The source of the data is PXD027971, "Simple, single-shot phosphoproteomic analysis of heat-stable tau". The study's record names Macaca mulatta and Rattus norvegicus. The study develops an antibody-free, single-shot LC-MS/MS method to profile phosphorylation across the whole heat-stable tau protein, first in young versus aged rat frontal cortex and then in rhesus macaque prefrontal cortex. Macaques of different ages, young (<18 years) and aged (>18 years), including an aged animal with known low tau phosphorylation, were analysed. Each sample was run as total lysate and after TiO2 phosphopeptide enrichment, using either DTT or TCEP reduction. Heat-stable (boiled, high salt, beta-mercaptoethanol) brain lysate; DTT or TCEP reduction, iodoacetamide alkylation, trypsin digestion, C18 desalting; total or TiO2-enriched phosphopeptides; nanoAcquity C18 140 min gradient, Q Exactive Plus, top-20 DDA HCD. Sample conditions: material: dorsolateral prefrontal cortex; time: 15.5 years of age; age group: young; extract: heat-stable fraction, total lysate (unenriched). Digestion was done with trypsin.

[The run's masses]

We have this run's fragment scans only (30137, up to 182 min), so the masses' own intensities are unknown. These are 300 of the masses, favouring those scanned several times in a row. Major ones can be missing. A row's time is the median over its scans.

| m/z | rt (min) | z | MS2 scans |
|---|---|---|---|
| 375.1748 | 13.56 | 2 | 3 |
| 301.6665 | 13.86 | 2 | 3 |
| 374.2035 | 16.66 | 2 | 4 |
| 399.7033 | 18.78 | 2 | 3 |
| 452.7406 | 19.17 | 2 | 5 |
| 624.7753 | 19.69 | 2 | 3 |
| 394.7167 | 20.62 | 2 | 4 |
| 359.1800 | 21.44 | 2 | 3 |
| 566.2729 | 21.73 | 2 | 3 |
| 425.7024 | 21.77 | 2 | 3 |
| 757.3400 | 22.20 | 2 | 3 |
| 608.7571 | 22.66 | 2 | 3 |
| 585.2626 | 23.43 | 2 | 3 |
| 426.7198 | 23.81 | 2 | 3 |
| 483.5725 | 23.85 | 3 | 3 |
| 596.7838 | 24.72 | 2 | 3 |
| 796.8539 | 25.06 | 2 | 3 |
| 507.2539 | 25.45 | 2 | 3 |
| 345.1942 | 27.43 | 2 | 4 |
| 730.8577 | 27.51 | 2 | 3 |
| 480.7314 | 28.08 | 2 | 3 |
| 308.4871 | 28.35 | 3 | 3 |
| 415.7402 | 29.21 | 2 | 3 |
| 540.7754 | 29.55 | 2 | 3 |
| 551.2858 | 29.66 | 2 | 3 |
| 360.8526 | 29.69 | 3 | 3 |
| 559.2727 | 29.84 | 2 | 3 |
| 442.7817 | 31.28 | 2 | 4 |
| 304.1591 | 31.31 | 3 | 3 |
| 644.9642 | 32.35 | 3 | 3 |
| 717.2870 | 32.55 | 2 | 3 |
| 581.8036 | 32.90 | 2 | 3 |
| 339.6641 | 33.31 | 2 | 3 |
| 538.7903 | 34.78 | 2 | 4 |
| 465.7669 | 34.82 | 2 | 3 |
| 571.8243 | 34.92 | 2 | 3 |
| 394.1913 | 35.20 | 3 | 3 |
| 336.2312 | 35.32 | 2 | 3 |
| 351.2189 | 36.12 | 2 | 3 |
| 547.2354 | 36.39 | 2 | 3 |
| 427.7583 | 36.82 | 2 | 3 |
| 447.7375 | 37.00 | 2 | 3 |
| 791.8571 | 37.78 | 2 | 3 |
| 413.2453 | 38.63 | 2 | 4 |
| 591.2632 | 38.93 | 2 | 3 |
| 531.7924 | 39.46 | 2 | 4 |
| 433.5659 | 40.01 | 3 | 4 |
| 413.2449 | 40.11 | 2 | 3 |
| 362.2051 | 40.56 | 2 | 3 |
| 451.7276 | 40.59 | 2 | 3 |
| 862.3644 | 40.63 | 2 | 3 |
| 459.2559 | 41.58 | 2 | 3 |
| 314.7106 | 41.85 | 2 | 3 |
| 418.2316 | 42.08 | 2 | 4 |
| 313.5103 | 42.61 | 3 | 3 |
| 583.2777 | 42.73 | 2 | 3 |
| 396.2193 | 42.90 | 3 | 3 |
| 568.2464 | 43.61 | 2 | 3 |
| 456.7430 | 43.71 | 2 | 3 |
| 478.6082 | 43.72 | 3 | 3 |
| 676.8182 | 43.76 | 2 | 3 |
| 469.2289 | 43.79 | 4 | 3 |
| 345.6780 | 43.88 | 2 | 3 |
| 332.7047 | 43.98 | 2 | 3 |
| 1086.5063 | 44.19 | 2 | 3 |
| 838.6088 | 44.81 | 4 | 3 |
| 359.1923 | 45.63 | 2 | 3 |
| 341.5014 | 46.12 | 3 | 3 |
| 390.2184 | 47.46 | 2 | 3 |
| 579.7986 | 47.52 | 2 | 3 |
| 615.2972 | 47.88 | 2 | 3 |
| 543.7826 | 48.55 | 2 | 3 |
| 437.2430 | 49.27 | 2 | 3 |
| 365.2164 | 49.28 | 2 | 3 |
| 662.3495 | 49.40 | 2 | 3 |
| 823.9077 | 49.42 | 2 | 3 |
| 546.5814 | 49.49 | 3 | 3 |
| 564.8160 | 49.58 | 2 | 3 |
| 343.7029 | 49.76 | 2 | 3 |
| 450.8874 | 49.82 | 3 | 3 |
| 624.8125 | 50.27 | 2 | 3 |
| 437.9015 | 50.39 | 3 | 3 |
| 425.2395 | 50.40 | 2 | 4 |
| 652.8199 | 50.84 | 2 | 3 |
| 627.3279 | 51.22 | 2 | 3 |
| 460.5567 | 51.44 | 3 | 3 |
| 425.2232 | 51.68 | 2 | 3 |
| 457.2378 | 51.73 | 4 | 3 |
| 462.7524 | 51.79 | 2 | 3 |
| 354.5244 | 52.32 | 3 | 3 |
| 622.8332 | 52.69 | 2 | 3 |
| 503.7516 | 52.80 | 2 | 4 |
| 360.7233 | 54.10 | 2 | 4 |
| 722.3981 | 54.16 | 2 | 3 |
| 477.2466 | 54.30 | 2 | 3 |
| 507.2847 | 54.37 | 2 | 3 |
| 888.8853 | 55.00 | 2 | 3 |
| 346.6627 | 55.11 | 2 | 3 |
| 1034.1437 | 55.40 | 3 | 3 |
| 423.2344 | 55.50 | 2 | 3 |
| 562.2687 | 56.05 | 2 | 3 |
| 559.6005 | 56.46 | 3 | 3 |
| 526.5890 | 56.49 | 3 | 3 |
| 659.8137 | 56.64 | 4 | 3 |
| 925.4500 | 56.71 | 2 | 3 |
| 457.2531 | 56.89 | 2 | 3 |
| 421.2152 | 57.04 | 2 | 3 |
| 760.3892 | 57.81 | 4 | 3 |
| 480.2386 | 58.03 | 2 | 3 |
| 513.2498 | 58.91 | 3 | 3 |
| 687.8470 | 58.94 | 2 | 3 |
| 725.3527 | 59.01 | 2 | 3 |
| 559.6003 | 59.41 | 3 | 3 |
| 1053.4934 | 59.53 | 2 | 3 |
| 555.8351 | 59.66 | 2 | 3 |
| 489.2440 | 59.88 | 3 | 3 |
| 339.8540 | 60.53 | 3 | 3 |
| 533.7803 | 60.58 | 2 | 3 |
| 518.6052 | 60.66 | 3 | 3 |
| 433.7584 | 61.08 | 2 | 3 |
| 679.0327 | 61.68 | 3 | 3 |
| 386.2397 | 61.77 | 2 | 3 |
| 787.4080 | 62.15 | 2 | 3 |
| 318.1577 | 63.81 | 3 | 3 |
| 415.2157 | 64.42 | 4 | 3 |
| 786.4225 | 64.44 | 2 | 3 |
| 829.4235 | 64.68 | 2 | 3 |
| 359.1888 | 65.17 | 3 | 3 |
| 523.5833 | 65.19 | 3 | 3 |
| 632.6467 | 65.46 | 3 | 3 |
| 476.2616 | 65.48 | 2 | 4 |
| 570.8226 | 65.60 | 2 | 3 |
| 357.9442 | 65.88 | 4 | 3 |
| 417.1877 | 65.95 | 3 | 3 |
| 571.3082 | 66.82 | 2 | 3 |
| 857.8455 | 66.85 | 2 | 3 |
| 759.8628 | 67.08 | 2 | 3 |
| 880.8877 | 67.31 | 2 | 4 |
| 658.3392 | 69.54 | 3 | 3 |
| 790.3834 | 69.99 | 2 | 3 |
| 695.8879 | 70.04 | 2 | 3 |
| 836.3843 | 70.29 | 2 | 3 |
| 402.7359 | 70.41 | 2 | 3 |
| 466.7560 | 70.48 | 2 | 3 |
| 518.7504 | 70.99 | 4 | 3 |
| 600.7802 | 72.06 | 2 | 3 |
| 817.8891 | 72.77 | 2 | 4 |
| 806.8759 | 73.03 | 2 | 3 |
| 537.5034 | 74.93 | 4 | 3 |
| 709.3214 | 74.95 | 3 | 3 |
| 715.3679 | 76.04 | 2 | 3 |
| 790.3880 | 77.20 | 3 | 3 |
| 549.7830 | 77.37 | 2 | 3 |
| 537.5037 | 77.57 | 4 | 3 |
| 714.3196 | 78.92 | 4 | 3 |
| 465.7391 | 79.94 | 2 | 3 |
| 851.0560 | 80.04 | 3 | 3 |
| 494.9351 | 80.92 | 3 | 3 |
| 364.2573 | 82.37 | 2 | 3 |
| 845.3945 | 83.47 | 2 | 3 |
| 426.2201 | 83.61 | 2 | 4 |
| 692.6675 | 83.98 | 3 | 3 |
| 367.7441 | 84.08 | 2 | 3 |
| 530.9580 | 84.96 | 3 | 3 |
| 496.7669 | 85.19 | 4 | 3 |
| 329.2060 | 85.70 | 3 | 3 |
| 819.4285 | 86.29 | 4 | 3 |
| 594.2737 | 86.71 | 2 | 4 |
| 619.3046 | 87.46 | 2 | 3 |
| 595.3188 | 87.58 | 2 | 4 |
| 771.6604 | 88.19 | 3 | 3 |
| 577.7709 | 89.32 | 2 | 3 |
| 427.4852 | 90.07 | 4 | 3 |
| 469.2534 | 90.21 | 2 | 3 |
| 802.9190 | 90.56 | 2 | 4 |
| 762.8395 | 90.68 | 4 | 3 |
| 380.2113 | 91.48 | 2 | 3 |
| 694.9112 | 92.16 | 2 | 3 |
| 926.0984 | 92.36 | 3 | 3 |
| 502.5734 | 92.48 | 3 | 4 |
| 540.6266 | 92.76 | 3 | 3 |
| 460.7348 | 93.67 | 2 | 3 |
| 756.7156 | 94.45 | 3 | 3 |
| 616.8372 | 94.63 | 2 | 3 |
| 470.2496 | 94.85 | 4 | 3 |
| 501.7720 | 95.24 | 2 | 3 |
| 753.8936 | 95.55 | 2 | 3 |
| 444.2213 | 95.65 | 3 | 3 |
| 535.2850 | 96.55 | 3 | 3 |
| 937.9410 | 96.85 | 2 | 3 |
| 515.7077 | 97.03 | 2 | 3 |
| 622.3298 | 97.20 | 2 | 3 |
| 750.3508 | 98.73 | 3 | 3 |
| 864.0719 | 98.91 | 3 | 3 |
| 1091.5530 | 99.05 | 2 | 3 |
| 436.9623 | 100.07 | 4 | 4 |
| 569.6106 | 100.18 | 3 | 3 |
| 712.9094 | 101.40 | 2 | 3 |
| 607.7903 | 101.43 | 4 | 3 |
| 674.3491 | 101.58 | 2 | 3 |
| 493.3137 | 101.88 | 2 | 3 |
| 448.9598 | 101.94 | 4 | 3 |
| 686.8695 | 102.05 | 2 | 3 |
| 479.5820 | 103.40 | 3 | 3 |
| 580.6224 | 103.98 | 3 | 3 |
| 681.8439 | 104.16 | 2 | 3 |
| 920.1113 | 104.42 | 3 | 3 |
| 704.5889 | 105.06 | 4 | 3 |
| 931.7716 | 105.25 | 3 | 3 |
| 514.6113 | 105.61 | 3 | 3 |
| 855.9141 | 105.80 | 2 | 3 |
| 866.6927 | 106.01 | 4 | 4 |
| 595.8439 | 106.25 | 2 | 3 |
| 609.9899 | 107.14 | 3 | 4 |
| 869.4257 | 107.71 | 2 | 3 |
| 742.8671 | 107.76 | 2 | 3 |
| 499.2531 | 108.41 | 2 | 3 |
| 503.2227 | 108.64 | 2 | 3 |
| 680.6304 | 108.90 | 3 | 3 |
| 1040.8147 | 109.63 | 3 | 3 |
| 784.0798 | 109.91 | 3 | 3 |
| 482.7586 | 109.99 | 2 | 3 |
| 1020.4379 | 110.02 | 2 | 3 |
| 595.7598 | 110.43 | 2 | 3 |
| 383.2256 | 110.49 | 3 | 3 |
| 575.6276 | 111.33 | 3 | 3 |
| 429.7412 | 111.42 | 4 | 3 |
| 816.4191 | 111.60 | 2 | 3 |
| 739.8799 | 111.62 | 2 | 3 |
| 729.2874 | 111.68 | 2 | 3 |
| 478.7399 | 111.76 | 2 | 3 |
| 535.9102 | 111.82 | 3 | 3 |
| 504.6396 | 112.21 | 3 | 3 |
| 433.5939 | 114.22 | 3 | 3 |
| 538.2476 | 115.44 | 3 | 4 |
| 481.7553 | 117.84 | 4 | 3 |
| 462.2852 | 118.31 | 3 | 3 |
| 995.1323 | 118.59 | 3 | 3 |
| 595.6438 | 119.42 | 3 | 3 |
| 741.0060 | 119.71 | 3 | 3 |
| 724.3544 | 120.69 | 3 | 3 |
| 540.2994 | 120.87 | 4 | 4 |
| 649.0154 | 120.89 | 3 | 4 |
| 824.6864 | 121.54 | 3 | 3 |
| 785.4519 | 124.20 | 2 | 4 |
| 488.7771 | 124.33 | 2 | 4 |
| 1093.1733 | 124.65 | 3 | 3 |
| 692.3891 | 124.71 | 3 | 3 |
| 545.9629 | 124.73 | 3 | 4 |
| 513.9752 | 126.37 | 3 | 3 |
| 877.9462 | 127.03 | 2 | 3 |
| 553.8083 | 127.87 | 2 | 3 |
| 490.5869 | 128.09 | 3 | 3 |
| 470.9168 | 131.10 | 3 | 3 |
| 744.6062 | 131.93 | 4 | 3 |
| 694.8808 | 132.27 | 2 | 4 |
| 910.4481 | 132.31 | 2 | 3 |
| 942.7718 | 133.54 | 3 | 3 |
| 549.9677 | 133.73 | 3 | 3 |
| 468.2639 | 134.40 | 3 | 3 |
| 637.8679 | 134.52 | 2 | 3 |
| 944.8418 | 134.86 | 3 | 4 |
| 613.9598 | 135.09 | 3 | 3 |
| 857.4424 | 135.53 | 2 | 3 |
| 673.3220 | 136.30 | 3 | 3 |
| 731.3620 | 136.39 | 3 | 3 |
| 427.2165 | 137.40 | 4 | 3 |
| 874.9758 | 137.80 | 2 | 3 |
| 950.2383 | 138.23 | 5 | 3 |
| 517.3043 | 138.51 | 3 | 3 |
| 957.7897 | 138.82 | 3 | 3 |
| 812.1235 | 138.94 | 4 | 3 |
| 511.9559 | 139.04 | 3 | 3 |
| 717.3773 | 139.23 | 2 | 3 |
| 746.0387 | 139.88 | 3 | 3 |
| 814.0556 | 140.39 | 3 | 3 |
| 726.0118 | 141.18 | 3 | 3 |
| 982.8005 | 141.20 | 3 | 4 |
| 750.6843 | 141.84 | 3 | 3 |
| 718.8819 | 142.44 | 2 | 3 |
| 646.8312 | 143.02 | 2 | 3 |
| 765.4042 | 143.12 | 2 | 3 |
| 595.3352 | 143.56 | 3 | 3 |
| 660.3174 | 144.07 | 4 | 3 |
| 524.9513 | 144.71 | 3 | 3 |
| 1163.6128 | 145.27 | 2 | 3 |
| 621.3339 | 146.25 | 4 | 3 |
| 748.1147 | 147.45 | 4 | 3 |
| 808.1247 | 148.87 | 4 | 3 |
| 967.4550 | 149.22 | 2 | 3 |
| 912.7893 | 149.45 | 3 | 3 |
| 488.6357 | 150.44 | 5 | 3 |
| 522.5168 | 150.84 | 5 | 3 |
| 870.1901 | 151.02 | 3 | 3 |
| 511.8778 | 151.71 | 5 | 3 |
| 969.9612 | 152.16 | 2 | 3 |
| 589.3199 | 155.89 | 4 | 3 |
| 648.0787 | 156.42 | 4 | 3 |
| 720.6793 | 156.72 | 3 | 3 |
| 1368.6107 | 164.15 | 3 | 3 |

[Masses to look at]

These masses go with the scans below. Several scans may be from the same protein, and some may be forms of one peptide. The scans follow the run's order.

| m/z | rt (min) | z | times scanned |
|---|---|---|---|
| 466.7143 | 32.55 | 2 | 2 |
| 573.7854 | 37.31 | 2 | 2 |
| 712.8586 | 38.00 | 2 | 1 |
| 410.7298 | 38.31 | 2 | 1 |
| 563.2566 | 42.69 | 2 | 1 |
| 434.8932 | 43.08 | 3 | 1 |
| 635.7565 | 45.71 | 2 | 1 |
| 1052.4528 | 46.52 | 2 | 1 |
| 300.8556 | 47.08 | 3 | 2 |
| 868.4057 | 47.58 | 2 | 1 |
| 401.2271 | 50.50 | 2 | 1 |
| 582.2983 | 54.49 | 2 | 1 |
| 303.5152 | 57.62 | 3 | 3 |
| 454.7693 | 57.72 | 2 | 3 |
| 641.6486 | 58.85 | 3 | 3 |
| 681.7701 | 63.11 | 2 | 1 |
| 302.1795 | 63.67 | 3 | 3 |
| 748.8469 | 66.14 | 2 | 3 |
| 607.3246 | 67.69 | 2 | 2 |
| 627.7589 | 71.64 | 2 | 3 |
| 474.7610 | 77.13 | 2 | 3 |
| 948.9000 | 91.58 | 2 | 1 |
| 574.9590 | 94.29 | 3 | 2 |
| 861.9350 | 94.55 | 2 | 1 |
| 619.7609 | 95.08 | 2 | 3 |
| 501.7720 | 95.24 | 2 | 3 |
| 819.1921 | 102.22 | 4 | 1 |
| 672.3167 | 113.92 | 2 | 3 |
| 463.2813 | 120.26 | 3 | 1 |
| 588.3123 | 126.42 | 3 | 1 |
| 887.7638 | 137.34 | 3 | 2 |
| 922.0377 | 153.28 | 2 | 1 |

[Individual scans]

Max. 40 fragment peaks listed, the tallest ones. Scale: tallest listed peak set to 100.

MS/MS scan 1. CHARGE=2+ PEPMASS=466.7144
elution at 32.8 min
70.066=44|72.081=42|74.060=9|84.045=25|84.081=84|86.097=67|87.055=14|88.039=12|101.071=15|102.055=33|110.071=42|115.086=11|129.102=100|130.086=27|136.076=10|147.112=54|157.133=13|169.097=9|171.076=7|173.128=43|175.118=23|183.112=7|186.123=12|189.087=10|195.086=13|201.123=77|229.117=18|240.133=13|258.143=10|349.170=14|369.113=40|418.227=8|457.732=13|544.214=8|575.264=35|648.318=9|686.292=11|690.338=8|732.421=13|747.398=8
Ion assignments:
  147.11 y1
  349.17 y3
  575.26 y5
  229.12 b2
  129.10 y1-18
  130.09 y1-17
  686.29 y6-18
  88.04 a1
  201.12 a2
  70.07 immonium P
  84.05 immonium E-18
  84.08 immonium K-17
  86.10 immonium L/I
  102.06 immonium E
Hits:
  DLEPESDK [high]

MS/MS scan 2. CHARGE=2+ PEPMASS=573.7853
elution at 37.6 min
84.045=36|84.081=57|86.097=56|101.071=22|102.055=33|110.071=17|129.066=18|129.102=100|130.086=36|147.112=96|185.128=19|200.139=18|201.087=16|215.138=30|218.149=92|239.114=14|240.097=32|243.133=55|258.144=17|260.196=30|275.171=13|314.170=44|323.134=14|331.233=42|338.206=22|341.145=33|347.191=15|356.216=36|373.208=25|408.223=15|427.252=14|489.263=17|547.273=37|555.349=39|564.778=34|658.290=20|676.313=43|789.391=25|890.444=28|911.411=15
Ion assignments:
  147.11 y1
  218.15 y2
  347.19 y3
  547.27 y5
  676.31 y6
  789.39 y7
  890.44 y8
  129.10 y1-18
  130.09 y1-17
  200.14 y2-18
  239.11 b2-18
  240.10 b2-17
  341.15 b3-17
  911.41 b8-18
  101.07 a1
  564.78 p-18^2+
  201.09 internal EA
  215.14 internal TL
  243.13 internal LE
  314.17 internal LEA
  84.05 immonium E-18
  84.08 immonium K-17
  86.10 immonium L/I
  102.06 immonium E
Hits:
  QQTLEAEEAK [very high]

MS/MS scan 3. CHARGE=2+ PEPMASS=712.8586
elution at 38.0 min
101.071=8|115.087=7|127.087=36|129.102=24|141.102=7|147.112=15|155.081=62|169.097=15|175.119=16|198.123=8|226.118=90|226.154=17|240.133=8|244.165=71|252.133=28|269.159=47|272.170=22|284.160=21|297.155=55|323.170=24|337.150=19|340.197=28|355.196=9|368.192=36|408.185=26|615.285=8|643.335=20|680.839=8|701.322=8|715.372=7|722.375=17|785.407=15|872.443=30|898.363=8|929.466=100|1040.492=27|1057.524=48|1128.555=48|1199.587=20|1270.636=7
Ion assignments:
  147.11 y1
  244.17 y2
  643.34 y6
  785.41 y8
  872.44 y9
  929.47 y10
  1057.52 y11
  1128.56 y12
  1199.59 y13
  1270.64 y14
  155.08 b2
  226.12 b3
  297.16 b4
  368.19 b5
  129.10 y1-18
  226.15 y2-18
  355.20 y3-18
  1040.49 y11-17
  127.09 a2
  198.12 a3
  269.16 a4
  340.20 a5
  141.10 internal PA-28
  169.10 internal PA
  240.13 internal PAA
  101.07 immonium Q
Hits:
  GPAAAQGSAAAQAEPK [very high]

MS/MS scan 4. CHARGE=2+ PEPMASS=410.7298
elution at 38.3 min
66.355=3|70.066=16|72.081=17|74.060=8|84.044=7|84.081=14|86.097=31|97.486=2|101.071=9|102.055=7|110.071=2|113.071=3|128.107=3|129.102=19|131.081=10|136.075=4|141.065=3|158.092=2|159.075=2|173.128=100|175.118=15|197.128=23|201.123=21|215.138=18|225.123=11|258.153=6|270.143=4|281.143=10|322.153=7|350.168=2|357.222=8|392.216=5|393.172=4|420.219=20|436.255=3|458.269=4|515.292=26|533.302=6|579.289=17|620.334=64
Ion assignments:
  175.12 y1
  420.22 y4
  533.30 y5
  620.33 y6
  201.12 b2
  158.09 y1-17
  515.29 y5-18
  258.15 y5-18^2+
  270.14 b3-18
  74.06 a1
  173.13 a2
  131.08 internal GT-28
  141.07 internal GT-18
  159.08 internal GT
  72.08 immonium V
  86.10 immonium L/I
Hits:
  TVSIGTSR [very high]

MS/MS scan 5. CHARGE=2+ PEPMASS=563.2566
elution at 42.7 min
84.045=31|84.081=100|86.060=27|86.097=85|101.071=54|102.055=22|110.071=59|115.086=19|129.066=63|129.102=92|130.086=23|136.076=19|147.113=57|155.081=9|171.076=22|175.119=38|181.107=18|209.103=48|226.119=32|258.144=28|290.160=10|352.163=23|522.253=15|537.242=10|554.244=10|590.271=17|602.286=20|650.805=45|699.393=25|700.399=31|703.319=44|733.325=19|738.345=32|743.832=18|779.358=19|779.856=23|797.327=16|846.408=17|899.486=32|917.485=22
Ion assignments:
  175.12 y1
  537.24 y4
  797.33 y6
  602.29 y5-64
  733.33 y6-64
  101.07 a1
  554.24 p-18^2+
  84.05 immonium E-18
  86.10 immonium L/I
  102.06 immonium E
Hits:
  QSLMEM(+15.99)QSR [high]
  QSLM(+15.99)EMQSR [very low]
The site of the modification is ambiguous.

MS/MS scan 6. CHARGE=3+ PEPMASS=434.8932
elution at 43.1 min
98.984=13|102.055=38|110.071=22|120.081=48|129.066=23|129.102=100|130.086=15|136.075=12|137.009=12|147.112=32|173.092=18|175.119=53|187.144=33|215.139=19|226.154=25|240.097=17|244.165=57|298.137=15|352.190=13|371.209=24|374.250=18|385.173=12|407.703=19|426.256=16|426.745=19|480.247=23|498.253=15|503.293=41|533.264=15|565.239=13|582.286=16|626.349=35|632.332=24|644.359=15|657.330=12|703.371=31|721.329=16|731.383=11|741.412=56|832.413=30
Relative to scan 2, the neutral mass is about 156.10 Da heavier. Moved by the same mass: scan 2's y2 to 374.25 (y3 here), y3 to 503.29 (y4 here), y5 to 703.37 (y6 here), y6 to 832.41 (y7 here).
Ion assignments:
  175.12 y1
  374.25 y3
  503.29 y4
  632.33 y5
  703.37 y6
  352.19 y6^2+
  832.41 y7
  407.70 y7-18^2+
  240.10 b2-17
  582.29 b5-18
  102.06 immonium E
Hits:
  QQTLEAEEAKR [very high]

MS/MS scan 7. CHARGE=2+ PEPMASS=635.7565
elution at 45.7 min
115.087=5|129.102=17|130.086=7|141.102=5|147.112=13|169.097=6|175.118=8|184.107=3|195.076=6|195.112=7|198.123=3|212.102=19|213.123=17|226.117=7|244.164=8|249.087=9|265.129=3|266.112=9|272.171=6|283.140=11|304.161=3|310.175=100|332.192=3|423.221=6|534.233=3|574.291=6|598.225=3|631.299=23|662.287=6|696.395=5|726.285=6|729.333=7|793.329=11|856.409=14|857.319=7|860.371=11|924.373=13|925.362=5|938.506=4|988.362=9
Ion assignments:
  175.12 y1
  598.23 y4
  726.29 y5
  857.32 y6
  988.36 y7
  212.10 b2
  283.14 b3
  534.23 y4-64
  662.29 y5-64
  793.33 y6-64
  195.08 b2-17
  265.13 b3-18
  266.11 b3-17
  184.11 a2
Hits:
  NPAMMQEM(+15.99)M(+15.99)R [very high]

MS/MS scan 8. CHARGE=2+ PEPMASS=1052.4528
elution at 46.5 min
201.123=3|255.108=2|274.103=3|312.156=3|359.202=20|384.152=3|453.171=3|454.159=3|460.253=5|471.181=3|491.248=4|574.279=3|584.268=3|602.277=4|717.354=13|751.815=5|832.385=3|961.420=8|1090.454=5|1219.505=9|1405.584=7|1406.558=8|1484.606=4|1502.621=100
Ion assignments:
  359.20 y3
  460.25 y4
  717.35 y6
  832.39 y7
  961.42 y8
  1090.45 y9
  1219.51 y10
  1405.58 y12
  1502.62 y13
  751.82 y13^2+
  201.12 b2
  602.28 b6
  1484.61 y13-18
  312.16 b3-18
  584.27 b6-18
  574.28 a6
  274.10 internal SEG
Hits:
  LSEGSQPGEEEEDQETPSR [very high]

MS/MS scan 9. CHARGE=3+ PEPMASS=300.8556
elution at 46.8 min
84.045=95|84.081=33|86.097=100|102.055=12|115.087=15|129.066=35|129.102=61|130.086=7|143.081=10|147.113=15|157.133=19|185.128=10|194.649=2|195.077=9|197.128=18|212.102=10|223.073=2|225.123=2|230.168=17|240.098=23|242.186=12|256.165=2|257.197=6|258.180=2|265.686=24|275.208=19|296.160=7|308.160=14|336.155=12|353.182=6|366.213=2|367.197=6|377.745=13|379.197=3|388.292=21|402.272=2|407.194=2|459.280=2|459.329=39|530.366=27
Ion assignments:
  147.11 y1
  275.21 y2
  388.29 y3
  194.65 y3^2+
  459.33 y4
  230.17 y4^2+
  530.37 y5
  265.69 y5^2+
  129.10 y1-18
  130.09 y1-17
  257.20 y2-18
  258.18 y2-17
  377.75 y7-17^2+
  240.10 b2-18
  353.18 b3-18
  102.06 a1
  115.09 internal AA-28
  143.08 internal AA
  157.13 internal LA-28
  185.13 internal LA
  242.19 internal LK
  256.17 internal LAA
  84.05 immonium E-18
  84.08 immonium K-17
  86.10 immonium L/I
Hits:
  EQLAALKK [high]

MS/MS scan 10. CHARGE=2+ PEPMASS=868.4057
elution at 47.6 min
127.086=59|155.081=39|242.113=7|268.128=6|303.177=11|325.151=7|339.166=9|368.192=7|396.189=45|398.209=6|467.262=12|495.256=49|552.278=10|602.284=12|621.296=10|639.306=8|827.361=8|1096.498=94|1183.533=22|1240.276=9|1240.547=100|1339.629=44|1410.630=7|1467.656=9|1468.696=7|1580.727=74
Ion assignments: no assignments
Hits: unidentified

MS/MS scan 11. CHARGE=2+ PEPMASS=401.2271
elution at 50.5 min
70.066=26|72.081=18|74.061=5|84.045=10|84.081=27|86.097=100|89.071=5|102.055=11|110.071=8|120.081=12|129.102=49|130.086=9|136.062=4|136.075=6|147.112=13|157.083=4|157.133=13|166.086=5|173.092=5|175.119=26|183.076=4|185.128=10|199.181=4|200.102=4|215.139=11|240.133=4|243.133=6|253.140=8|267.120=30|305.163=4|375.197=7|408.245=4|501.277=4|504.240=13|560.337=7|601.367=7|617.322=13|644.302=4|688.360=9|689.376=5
Ion assignments:
  175.12 y1
  375.20 y3
  504.24 y4
  617.32 y5
  688.36 y6
  185.13 b2
  157.13 a2
  84.05 immonium E-18
  86.10 immonium L/I
  102.06 immonium E
Hits:
  LAIEAER [low]
  LALEAER [low]
Leucine and isoleucine cannot be told apart here.

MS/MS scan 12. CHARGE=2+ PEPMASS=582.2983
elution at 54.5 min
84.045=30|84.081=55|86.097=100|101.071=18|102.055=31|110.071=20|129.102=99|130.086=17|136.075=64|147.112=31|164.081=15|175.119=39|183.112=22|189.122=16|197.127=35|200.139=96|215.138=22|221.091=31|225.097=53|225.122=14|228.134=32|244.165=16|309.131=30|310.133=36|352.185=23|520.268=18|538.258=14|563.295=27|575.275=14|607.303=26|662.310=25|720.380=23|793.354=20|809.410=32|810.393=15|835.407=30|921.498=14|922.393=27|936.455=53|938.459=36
Ion assignments:
  147.11 y1
  520.27 y5
  607.30 y6
  720.38 y7
  835.41 y8
  936.46 y9
  228.13 b2
  129.10 y1-18
  130.09 y1-17
  352.19 y7-17^2+
  200.14 a2
  84.05 immonium Q-17
  84.08 immonium K-17
  86.10 immonium L/I
  101.07 immonium Q
Hits:
  NLTDLSSGTQK [very high]

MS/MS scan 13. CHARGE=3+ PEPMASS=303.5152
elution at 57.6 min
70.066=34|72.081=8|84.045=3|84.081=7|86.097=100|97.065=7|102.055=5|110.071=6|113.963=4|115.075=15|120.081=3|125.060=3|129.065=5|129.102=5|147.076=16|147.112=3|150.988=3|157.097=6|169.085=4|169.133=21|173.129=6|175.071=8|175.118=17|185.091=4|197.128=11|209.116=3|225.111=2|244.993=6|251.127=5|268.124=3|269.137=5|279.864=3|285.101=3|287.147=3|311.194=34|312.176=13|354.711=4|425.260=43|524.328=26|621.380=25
Ion assignments:
  175.12 y1
  312.18 y2
  425.26 y3
  524.33 y4
  621.38 y5
  311.19 y5^2+
  354.71 y6^2+
  173.13 a2
  147.08 internal SS-28
  157.10 internal SP-28
  169.13 internal PV-28
  175.07 internal SS
  185.09 internal SP
  197.13 internal PV
  70.07 immonium P
  72.08 immonium V
  86.10 immonium L/I
  110.07 immonium H
Hits:
  LSSPVLHR [very high]

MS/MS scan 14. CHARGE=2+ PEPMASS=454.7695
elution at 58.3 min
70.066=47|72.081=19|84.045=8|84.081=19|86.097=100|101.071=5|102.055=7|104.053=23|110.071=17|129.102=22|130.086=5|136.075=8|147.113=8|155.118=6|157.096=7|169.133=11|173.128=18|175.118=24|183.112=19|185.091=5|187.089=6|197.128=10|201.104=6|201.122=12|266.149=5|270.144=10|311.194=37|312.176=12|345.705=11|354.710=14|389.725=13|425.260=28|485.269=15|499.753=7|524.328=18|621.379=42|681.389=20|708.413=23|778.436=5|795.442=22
The same neutral mass as scan 13, in a different charge state. The peaks in common include scan 13's y1, y2, y3, y4, y5, y5^2+ and y6^2+.
Ion assignments:
  175.12 y1
  312.18 y2
  425.26 y3
  524.33 y4
  621.38 y5
  311.19 y5^2+
  708.41 y6
  354.71 y6^2+
  795.44 y7
  201.12 b2
  345.71 y6-18^2+
  183.11 b2-18
  270.14 b3-18
  173.13 a2
  157.10 internal SP-28
  169.13 internal PV-28
  185.09 internal SP
  197.13 internal PV
  70.07 immonium P
  72.08 immonium V
  86.10 immonium L/I
  110.07 immonium H
Hits:
  LSSPVLHR [very high]

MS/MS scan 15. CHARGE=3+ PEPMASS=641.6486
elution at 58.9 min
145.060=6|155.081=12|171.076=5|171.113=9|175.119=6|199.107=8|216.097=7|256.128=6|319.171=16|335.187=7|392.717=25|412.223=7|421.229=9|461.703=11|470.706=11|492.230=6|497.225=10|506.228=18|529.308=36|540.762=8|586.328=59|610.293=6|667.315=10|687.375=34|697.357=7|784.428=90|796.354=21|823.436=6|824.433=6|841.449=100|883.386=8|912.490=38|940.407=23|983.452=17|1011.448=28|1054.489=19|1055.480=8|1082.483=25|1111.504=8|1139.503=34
Ion assignments:
  175.12 y1
  1011.45 y7
  506.23 y7^2+
  1082.48 y8
  841.45 b8
  421.23 b8^2+
  912.49 b9
  497.23 y7-18^2+
  155.08 b2-64
  667.32 b7-18
  823.44 b8-18
  412.22 b8-18^2+
  824.43 b8-18 M+1
Hits:
  M(+15.99)AAAVPQRAWT(+79.97)VEQLR [very low]
  QGLQESSRIQENYNTR [very low]
The evidence is split between these peptides.

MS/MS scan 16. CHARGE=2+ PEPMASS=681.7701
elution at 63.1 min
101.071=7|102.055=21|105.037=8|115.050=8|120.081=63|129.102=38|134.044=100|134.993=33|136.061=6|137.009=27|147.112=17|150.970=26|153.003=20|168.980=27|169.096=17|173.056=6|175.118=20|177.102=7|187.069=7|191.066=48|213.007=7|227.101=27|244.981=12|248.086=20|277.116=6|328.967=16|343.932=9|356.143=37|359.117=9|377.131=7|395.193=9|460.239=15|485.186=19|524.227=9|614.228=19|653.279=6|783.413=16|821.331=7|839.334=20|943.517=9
Ion assignments:
  134.04 y1
  191.07 y2
  248.09 y3
  377.13 y4
  169.10 b2
  395.19 b4
  524.23 b5
  653.28 b6
  839.33 b8
  173.06 y2-18
  359.12 y4-18
  821.33 b8-18
  115.05 internal GG
  187.07 internal EG
  227.10 internal PE
  277.12 internal FE
  356.14 internal PEE
  485.19 internal PEEE
  614.23 internal PEEEE
  102.06 immonium E
  120.08 immonium F
Hits:
  PAPEEEEGFEGGD [very high]

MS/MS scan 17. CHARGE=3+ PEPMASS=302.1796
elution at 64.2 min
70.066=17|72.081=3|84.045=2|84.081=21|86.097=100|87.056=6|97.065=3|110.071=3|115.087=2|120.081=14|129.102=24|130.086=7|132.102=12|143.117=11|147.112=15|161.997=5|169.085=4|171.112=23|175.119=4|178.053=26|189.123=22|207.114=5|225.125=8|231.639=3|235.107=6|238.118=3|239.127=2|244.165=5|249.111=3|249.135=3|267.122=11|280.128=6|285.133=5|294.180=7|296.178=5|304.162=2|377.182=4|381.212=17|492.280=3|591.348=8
Ion assignments:
  147.11 y1
  294.18 y2
  381.21 y3
  591.35 y5
  296.18 y5^2+
  129.10 y1-18
  130.09 y1-17
  87.06 a1
  207.11 internal SF-28
  235.11 internal SF
  70.07 immonium P
  84.08 immonium K-17
  86.10 immonium L/I
  120.08 immonium F
Hits:
  NAKPLSFK [very high]

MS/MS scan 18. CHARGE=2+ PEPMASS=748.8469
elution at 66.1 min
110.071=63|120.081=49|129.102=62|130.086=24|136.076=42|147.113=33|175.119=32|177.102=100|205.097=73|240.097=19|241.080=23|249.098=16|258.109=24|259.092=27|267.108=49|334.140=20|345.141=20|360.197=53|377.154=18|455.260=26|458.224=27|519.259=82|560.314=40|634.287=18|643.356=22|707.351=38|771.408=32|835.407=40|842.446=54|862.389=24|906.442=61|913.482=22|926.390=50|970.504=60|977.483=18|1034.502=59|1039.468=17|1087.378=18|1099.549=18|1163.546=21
Ion assignments:
  175.12 y1
  360.20 y3
  560.31 y5
  707.35 y6
  835.41 y7
  906.44 y8
  977.48 y9
  1034.50 y10
  1163.55 y11
  205.10 b2
  334.14 b3
  771.41 y7-64
  842.45 y8-64
  913.48 y9-64
  970.50 y10-64
  1099.55 y11-64
  177.10 a2
  240.10 internal EGA-18
  241.08 internal EE-18
  258.11 internal EGA
  259.09 internal EE
  120.08 immonium F
Hits:
  GFEEGAAQM(+15.99)SLGQR [very high]
Probable co-eluting peptide: LSEQIYEDPM(+15.99)QK [z=2] - y1 147.11, b4 458.22, y4 519.26, y5 634.29, y7 926.39, y8 1039.47

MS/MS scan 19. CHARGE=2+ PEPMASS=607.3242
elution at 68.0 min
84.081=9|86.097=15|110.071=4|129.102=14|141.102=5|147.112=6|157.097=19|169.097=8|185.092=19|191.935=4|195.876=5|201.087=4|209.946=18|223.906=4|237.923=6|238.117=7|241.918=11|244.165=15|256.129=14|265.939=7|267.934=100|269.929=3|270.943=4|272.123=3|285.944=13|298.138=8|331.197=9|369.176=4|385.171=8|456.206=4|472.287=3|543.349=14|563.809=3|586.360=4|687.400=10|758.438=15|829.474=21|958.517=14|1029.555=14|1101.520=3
Ion assignments:
  147.11 y1
  244.17 y2
  331.20 y3
  586.36 y6
  687.40 y7
  758.44 y8
  829.47 y9
  958.52 y10
  1029.56 y11
  563.81 y12^2+
  185.09 b2
  256.13 b3
  385.17 b4
  456.21 b5
  129.10 y1-18
  238.12 b3-18
  157.10 a2
  141.10 internal PA-28
  169.10 internal PA
  201.09 internal AE
  272.12 internal AEA
  298.14 internal PAE
  369.18 internal PAEA
  84.08 immonium K-17
  86.10 immonium L/I
Hits:
  SPAEAATALASPK [very high]

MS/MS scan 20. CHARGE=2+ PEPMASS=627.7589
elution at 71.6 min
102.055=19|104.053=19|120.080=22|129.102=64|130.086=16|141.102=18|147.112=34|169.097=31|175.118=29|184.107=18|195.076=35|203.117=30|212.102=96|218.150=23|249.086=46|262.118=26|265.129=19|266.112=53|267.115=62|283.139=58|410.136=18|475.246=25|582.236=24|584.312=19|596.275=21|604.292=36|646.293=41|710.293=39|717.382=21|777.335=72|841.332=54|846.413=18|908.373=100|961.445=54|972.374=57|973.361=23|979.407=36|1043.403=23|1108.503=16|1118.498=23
Compared with scan 7, this peptide measures about 16.00 Da lighter. The peaks in common include that scan's b2, b3 and y1. Shifted by that mass: that scan's y4 to 582.24, y5 to 710.29, y6 to 841.33, y7 to 972.37.
Ion assignments:
  175.12 y1
  582.24 y4
  710.29 y5
  841.33 y6
  972.37 y7
  1043.40 y8
  212.10 b2
  283.14 b3
  646.29 y5-64
  777.34 y6-64
  908.37 y7-64
  979.41 y8-64
  195.08 b2-17
  265.13 b3-18
  266.11 b3-17
  184.11 a2
  102.06 immonium E
  104.05 immonium M
Hits:
  NPAMMQEM(+15.99)MR [low]
  NPAMMQEMM(+15.99)R [low]
The site of the modification is ambiguous.
Probable co-eluting peptide: M(+15.99)FDELEQEAK [z=2] - y1 147.11, y2 218.15, b3 410.14, y4 475.25, y5 604.29, y7 846.41, y8 961.45

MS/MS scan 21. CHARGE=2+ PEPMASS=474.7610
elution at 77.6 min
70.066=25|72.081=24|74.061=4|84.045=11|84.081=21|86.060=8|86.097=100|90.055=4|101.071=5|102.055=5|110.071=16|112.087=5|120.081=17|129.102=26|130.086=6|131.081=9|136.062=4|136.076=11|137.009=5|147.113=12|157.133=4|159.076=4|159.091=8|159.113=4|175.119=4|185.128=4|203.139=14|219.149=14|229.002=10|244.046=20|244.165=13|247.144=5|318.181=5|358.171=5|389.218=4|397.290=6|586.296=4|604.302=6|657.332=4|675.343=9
Ion assignments:
  90.06 y1
  203.14 y2
  247.14 b2
  318.18 b3
  389.22 b4
  604.30 b6
  675.34 b7
  185.13 y2-18
  586.30 b6-18
  657.33 b7-18
  219.15 a2
  131.08 internal AS-28
  159.08 internal AS
  358.17 internal AASQ
  72.08 immonium V
  84.05 immonium Q-17
  86.10 immonium L/I
  101.07 immonium Q
  120.08 immonium F
Hits:
  FVAASQAALA [very high]

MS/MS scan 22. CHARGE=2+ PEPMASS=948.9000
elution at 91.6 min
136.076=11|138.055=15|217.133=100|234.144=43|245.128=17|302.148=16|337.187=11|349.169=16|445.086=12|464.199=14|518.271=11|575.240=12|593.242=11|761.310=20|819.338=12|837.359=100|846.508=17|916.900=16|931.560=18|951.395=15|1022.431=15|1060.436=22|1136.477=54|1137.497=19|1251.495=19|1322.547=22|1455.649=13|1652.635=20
Ion assignments: no assignments
Hits: unknown

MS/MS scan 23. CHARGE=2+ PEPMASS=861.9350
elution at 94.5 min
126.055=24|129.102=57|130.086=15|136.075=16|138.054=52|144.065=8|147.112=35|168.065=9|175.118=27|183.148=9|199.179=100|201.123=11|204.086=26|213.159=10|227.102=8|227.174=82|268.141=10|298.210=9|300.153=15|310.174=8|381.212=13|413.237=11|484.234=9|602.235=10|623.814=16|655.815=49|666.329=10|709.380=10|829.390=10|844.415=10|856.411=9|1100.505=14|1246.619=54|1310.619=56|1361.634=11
Ion assignments:
  147.11 y1
  310.17 y2
  381.21 y3
  709.38 y6
  856.41 y7
  1310.62 y11
  655.82 y11^2+
  227.17 b2
  298.21 b3
  413.24 b4
  129.10 y1-18
  130.09 y1-17
  484.23 y8-18^2+
  1246.62 y11-64
  623.81 y11-64^2+
  199.18 a2
  300.15 internal LAD
  136.08 immonium Y
Hits:
  ILADPLDEM(+15.99)KAEAYK [very high]

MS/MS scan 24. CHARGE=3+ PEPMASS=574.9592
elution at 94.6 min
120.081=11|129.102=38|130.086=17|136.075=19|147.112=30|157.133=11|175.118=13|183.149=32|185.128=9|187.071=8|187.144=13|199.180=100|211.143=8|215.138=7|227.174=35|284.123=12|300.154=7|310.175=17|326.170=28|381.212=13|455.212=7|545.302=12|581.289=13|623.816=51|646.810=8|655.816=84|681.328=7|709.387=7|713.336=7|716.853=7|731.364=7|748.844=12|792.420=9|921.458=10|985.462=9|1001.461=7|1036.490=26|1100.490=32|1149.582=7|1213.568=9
Same neutral mass as scan 23, in a different charge state and at about the same time. The peaks in common include that scan's b2, y1, y2, y3, y6 and y11^2+.
Ion assignments:
  147.11 y1
  310.18 y2
  381.21 y3
  581.29 y5
  709.39 y6
  985.46 y8
  1100.49 y9
  1213.57 y10
  655.82 y11^2+
  713.34 y12^2+
  748.84 y13^2+
  227.17 b2
  129.10 y1-18
  130.09 y1-17
  792.42 y7-64
  921.46 y8-64
  1036.49 y9-64
  1149.58 y10-64
  623.82 y11-64^2+
  646.81 y11-18^2+
  681.33 y12-64^2+
  716.85 y13-64^2+
  199.18 a2
  157.13 internal LA-28
  183.15 internal PL-28
  185.13 internal LA
  187.07 internal AD
  211.14 internal PL
  284.12 internal ADP
  300.15 internal LAD
  326.17 internal DPL
  455.21 internal PLDE
  136.08 immonium Y
Hits:
  ILADPLDEM(+15.99)KAEAYK [very high]

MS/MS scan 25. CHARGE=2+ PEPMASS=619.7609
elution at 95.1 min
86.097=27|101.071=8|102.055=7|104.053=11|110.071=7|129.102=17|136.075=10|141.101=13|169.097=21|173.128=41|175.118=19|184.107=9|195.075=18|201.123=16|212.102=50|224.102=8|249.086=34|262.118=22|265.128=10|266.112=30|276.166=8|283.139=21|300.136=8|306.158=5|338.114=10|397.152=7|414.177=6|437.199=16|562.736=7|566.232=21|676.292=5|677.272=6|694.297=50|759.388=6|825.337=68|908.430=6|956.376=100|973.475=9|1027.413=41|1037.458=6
Relative to scan 7, this peptide measures about 31.99 Da lighter. Shared peaks include that scan's b2, b3 and y1. Shifted by that mass: that scan's y5 to 694.30, y6 to 825.34, y7 to 956.38.
Ion assignments:
  175.12 y1
  306.16 y2
  437.20 y3
  694.30 y5
  825.34 y6
  956.38 y7
  1027.41 y8
  562.74 y9^2+
  212.10 b2
  283.14 b3
  414.18 b4
  676.29 y5-18
  677.27 y5-17
  195.08 b2-17
  265.13 b3-18
  266.11 b3-17
  397.15 b4-17
  184.11 a2
  141.10 internal PA-28
  169.10 internal PA
  300.14 internal PAM
  101.07 immonium Q
  102.06 immonium E
  104.05 immonium M
Hits:
  NPAMMQEMMR [very high]

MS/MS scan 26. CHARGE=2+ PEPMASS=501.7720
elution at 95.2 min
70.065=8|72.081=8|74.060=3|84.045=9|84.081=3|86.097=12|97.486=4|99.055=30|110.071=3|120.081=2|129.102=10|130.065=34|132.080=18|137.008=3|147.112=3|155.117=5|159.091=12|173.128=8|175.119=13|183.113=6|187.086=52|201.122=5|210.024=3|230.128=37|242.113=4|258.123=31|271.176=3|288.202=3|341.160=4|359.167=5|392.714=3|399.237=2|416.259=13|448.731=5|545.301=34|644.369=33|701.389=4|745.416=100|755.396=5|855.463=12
Ion assignments:
  175.12 y1
  288.20 y2
  416.26 y3
  545.30 y4
  644.37 y5
  745.42 y6
  258.12 b2
  359.17 b3
  271.18 y2-17
  399.24 y3-17
  341.16 b3-18
  230.13 a2
  173.13 internal TV-28
  183.11 internal TV-18
  201.12 internal TV
  72.08 immonium V
  74.06 immonium T
  84.05 immonium E-18
  86.10 immonium L/I
  159.09 immonium W
Hits:
  AWTVEQLR [very high]

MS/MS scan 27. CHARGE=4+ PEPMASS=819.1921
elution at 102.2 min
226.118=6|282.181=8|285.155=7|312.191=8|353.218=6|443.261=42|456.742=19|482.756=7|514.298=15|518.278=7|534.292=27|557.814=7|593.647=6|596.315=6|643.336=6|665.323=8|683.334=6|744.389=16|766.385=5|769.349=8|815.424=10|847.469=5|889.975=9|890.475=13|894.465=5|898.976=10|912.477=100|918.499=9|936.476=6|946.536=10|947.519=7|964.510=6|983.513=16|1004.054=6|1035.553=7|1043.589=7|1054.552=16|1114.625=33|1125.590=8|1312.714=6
Ion assignments:
  443.26 y4
  514.30 y5
  643.34 y6
  744.39 y7
  815.42 y8
  912.48 y9
  456.74 y9^2+
  983.51 y10
  1054.55 y11
  1125.59 y12
  847.47 b9
  918.50 b10
  1114.63 b12
  557.81 b12^2+
  1312.71 b14
  898.98 b20^2+
  1004.05 b22^2+
  894.47 y9-18
  889.98 b20-18^2+
  890.48 b20-17^2+
  226.12 internal PQ
  282.18 internal PLA
  285.16 internal AAAA
  353.22 internal PLAA
Hits:
  APPASKPTPAPVPTPTGAASPLAAAAAPATEAPQAK [high]

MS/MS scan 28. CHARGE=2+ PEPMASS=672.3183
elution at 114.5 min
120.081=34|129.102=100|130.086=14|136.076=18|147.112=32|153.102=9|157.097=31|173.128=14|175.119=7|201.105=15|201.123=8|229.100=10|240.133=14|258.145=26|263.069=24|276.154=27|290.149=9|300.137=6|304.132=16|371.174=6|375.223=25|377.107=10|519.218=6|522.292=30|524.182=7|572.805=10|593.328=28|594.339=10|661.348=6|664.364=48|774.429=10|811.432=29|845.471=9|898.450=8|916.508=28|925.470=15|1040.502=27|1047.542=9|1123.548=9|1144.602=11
Ion assignments:
  147.11 y1
  276.15 y2
  375.22 y3
  522.29 y4
  593.33 y5
  664.36 y6
  811.43 y7
  925.47 y8
  1040.50 y9
  157.10 b2
  304.13 b3
  130.09 y1-17
  258.15 y2-18
  240.13 b3-64
  129.10 a2
  263.07 internal M(+15.99)D
  290.15 internal FAA
  524.18 internal M(+15.99)DNF
  120.08 immonium F
Hits:
  GVM(+15.99)DNFAAFVEK [very high]

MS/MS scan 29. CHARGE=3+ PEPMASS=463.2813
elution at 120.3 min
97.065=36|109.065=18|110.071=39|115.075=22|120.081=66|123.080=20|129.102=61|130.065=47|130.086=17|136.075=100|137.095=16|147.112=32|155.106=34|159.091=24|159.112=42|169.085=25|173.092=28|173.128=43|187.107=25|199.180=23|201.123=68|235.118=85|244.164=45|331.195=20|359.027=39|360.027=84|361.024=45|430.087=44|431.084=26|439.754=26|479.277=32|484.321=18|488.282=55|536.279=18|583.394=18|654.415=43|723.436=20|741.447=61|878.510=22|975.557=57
Ion assignments:
  147.11 y1
  244.16 y2
  331.20 y3
  654.42 y6
  741.45 y7
  878.51 y8
  439.75 y8^2+
  975.56 y9
  488.28 y9^2+
  187.11 b2
  129.10 y1-18
  130.09 y1-17
  723.44 y7-18
  479.28 y9-18^2+
  159.11 a2
  110.07 immonium H
Hits:
  VSLLPHSPLLSPK [very high]

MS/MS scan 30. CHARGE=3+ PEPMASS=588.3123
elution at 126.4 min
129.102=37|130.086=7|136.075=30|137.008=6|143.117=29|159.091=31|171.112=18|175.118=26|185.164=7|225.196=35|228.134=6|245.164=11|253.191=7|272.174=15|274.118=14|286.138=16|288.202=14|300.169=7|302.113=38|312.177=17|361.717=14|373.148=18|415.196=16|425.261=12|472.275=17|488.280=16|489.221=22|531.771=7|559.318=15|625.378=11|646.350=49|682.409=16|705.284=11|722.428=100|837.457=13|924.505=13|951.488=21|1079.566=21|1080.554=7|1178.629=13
Ion assignments:
  175.12 y1
  312.18 y2
  425.26 y3
  625.38 y5
  722.43 y6
  361.72 y6^2+
  837.46 y7
  951.49 y8
  1079.57 y9
  1178.63 y10
  646.35 y11^2+
  171.11 b2
  286.14 b3
  531.77 y9-17^2+
  143.12 a2
  228.13 internal VQ
  272.17 internal WL-28
  274.12 internal DW-28
  300.17 internal WL
  302.11 internal DW
  373.15 internal ADW
  415.20 internal DWL
  159.09 immonium W
Hits:
  VADWLVQNDPSLLHR [very high]

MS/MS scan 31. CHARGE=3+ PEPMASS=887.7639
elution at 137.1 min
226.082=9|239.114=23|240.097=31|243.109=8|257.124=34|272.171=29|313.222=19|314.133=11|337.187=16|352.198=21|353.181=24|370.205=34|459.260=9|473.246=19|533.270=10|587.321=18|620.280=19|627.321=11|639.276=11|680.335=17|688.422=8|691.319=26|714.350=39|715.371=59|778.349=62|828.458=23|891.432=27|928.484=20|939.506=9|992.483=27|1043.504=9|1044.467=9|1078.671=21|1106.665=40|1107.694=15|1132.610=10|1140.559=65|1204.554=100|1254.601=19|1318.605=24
Ion assignments:
  272.17 y2
  473.25 y4
  620.28 y5
  691.32 y6
  778.35 y7
  891.43 y8
  992.48 y9
  1204.55 y11
  1318.61 y12
  257.12 b2
  370.21 b3
  715.37 b6
  828.46 b7
  627.32 y6-64
  714.35 y7-64
  928.48 y9-64
  1043.50 y10-64
  1140.56 y11-64
  1254.60 y12-64
  239.11 b2-18
  240.10 b2-17
  352.20 b3-18
  353.18 b3-17
  243.11 internal QN
  314.13 internal PDT
  459.26 internal LPTF
  587.32 internal PTFLQ
Hits:
  QQLPTFLQQMQNPDTLSAM(+15.99)SNPR [very high]

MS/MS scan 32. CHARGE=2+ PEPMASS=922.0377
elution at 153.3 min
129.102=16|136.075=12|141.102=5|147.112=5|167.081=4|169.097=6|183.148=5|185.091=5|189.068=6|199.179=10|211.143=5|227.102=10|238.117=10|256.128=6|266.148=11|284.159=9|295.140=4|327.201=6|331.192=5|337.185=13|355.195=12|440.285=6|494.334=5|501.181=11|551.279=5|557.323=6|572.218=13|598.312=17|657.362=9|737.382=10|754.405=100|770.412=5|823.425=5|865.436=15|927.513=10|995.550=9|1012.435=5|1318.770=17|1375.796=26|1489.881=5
Ion assignments:
  147.11 y1
  754.41 y7
  995.55 y9
  1318.77 y12
  1375.80 y13
  169.10 b2
  256.13 b3
  355.20 b4
  129.10 y1-18
  737.38 y7-17
  865.44 y8-17
  238.12 b3-18
  337.19 b4-18
  141.10 a2
  327.20 a4
  167.08 internal PS-18
  183.15 internal PL-28
  185.09 internal PS
  211.14 internal PL
  227.10 internal PE
  266.15 internal PSV-18
  284.16 internal PSV
  551.28 internal PPENL
Hits:
  APSVLGPLLLQPPENLGK [very high]

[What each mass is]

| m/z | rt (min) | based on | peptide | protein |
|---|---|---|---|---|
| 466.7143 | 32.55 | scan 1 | DLEPESDK | ACIN1 |
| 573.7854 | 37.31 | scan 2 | QQTLEAEEAK | DBN1 |
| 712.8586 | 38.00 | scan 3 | GPAAAQGSAAAQAEPK | UBQLN2 |
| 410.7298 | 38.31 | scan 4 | TVSIGTSR | OPTN |
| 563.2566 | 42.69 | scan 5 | QSLMEM(+15.99)QSR (site uncertain) | OPTN |
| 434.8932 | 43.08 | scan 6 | QQTLEAEEAKR | DBN1 |
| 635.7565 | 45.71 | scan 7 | NPAMMQEM(+15.99)M(+15.99)R | UBQLN2 |
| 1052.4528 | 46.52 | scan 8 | LSEGSQPGEEEEDQETPSR | ACIN1 |
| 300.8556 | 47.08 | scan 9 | EQLAALKK | ATP5IF1 |
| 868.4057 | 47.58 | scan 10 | no label | - |
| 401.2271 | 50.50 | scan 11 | LAIEAER (I or L uncertain) | CCDC50 |
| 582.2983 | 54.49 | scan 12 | NLTDLSSGTQK | GRINL1A |
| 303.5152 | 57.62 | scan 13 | LSSPVLHR | DBN1 |
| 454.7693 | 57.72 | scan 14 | LSSPVLHR | DBN1 |
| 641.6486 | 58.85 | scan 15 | M(+15.99)AAAVPQRAWT(+79.97)VEQLR (only a guess) | FKBP3, if the peptide is right |
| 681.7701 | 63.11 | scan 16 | PAPEEEEGFEGGD | DBN1 |
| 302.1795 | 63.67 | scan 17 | NAKPLSFK | FKBP3 |
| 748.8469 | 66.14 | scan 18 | GFEEGAAQM(+15.99)SLGQR | Fkbp1b |
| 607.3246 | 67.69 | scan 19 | SPAEAATALASPK | NCAM1 |
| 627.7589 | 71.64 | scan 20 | NPAMMQEM(+15.99)MR (site uncertain) | UBQLN2 |
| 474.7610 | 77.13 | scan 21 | FVAASQAALA | ALB |
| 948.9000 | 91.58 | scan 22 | no label | - |
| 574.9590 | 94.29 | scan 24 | ILADPLDEM(+15.99)KAEAYK | RTN1 |
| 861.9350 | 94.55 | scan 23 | ILADPLDEM(+15.99)KAEAYK | RTN1 |
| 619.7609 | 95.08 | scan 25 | NPAMMQEMMR | UBQLN2 |
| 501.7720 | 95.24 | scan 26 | AWTVEQLR | FKBP3 |
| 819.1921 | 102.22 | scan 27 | APPASKPTPAPVPTPTGAASPLAAAAAPATEAPQAK | NCAM1 |
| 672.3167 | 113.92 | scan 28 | GVM(+15.99)DNFAAFVEK | ALB |
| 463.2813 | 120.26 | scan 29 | VSLLPHSPLLSPK | NACAD |
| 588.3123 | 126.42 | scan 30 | VADWLVQNDPSLLHR | CEP170B |
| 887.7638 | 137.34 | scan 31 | QQLPTFLQQMQNPDTLSAM(+15.99)SNPR | a variant or close relative of UBQLN2 |
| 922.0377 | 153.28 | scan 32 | APSVLGPLLLQPPENLGK | NACAD |

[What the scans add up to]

- Scans 1 and 8: 2 peptides of Apoptotic chromatin condensation inducer in the nucleus (ACIN1, A0A1D5QZ94). These scans cover residues 239-257 and 516-523 of its 1340 residues.
- Scans 2, 6, 13, 14 and 16: 4 peptides of Drebrin (DBN1, F6WFH5). These scans cover residues 140-147, 239-249 and 683-695 of its 695 residues.
- Scans 3, 7, 20, 25 and 31: 3 peptides of Ubiquilin-2 (UBQLN2, F6TBT9) or of its close relatives.
- Scans 4 and 5: 2 peptides of Optineurin (OPTN, Q861Q8). These scans cover residues 204-211 and 506-514 of its 571 residues.
- Scans 17 and 26: 2 peptides of peptidylprolyl isomerase (FKBP3, A0A1D5RJL3). These scans cover residues 9-16 and 158-165 of its 224 residues. Scan 15 may belong here too.
- Scans 19 and 27: 2 peptides of Neural cell adhesion molecule 1 (NCAM1, A0A1D5R867). These scans cover residues 940-975 and 996-1008 of its 1119 residues.
- Scans 21 and 28: 2 peptides of Albumin (ALB, Q28522). These scans cover residues 562-573 and 591-600 of its 600 residues.
- Scans 29 and 32: 2 peptides of NAC alpha domain containing (NACAD, A0A1D5RG26). These scans cover residues 1258-1275 and 1358-1370 of its 1623 residues.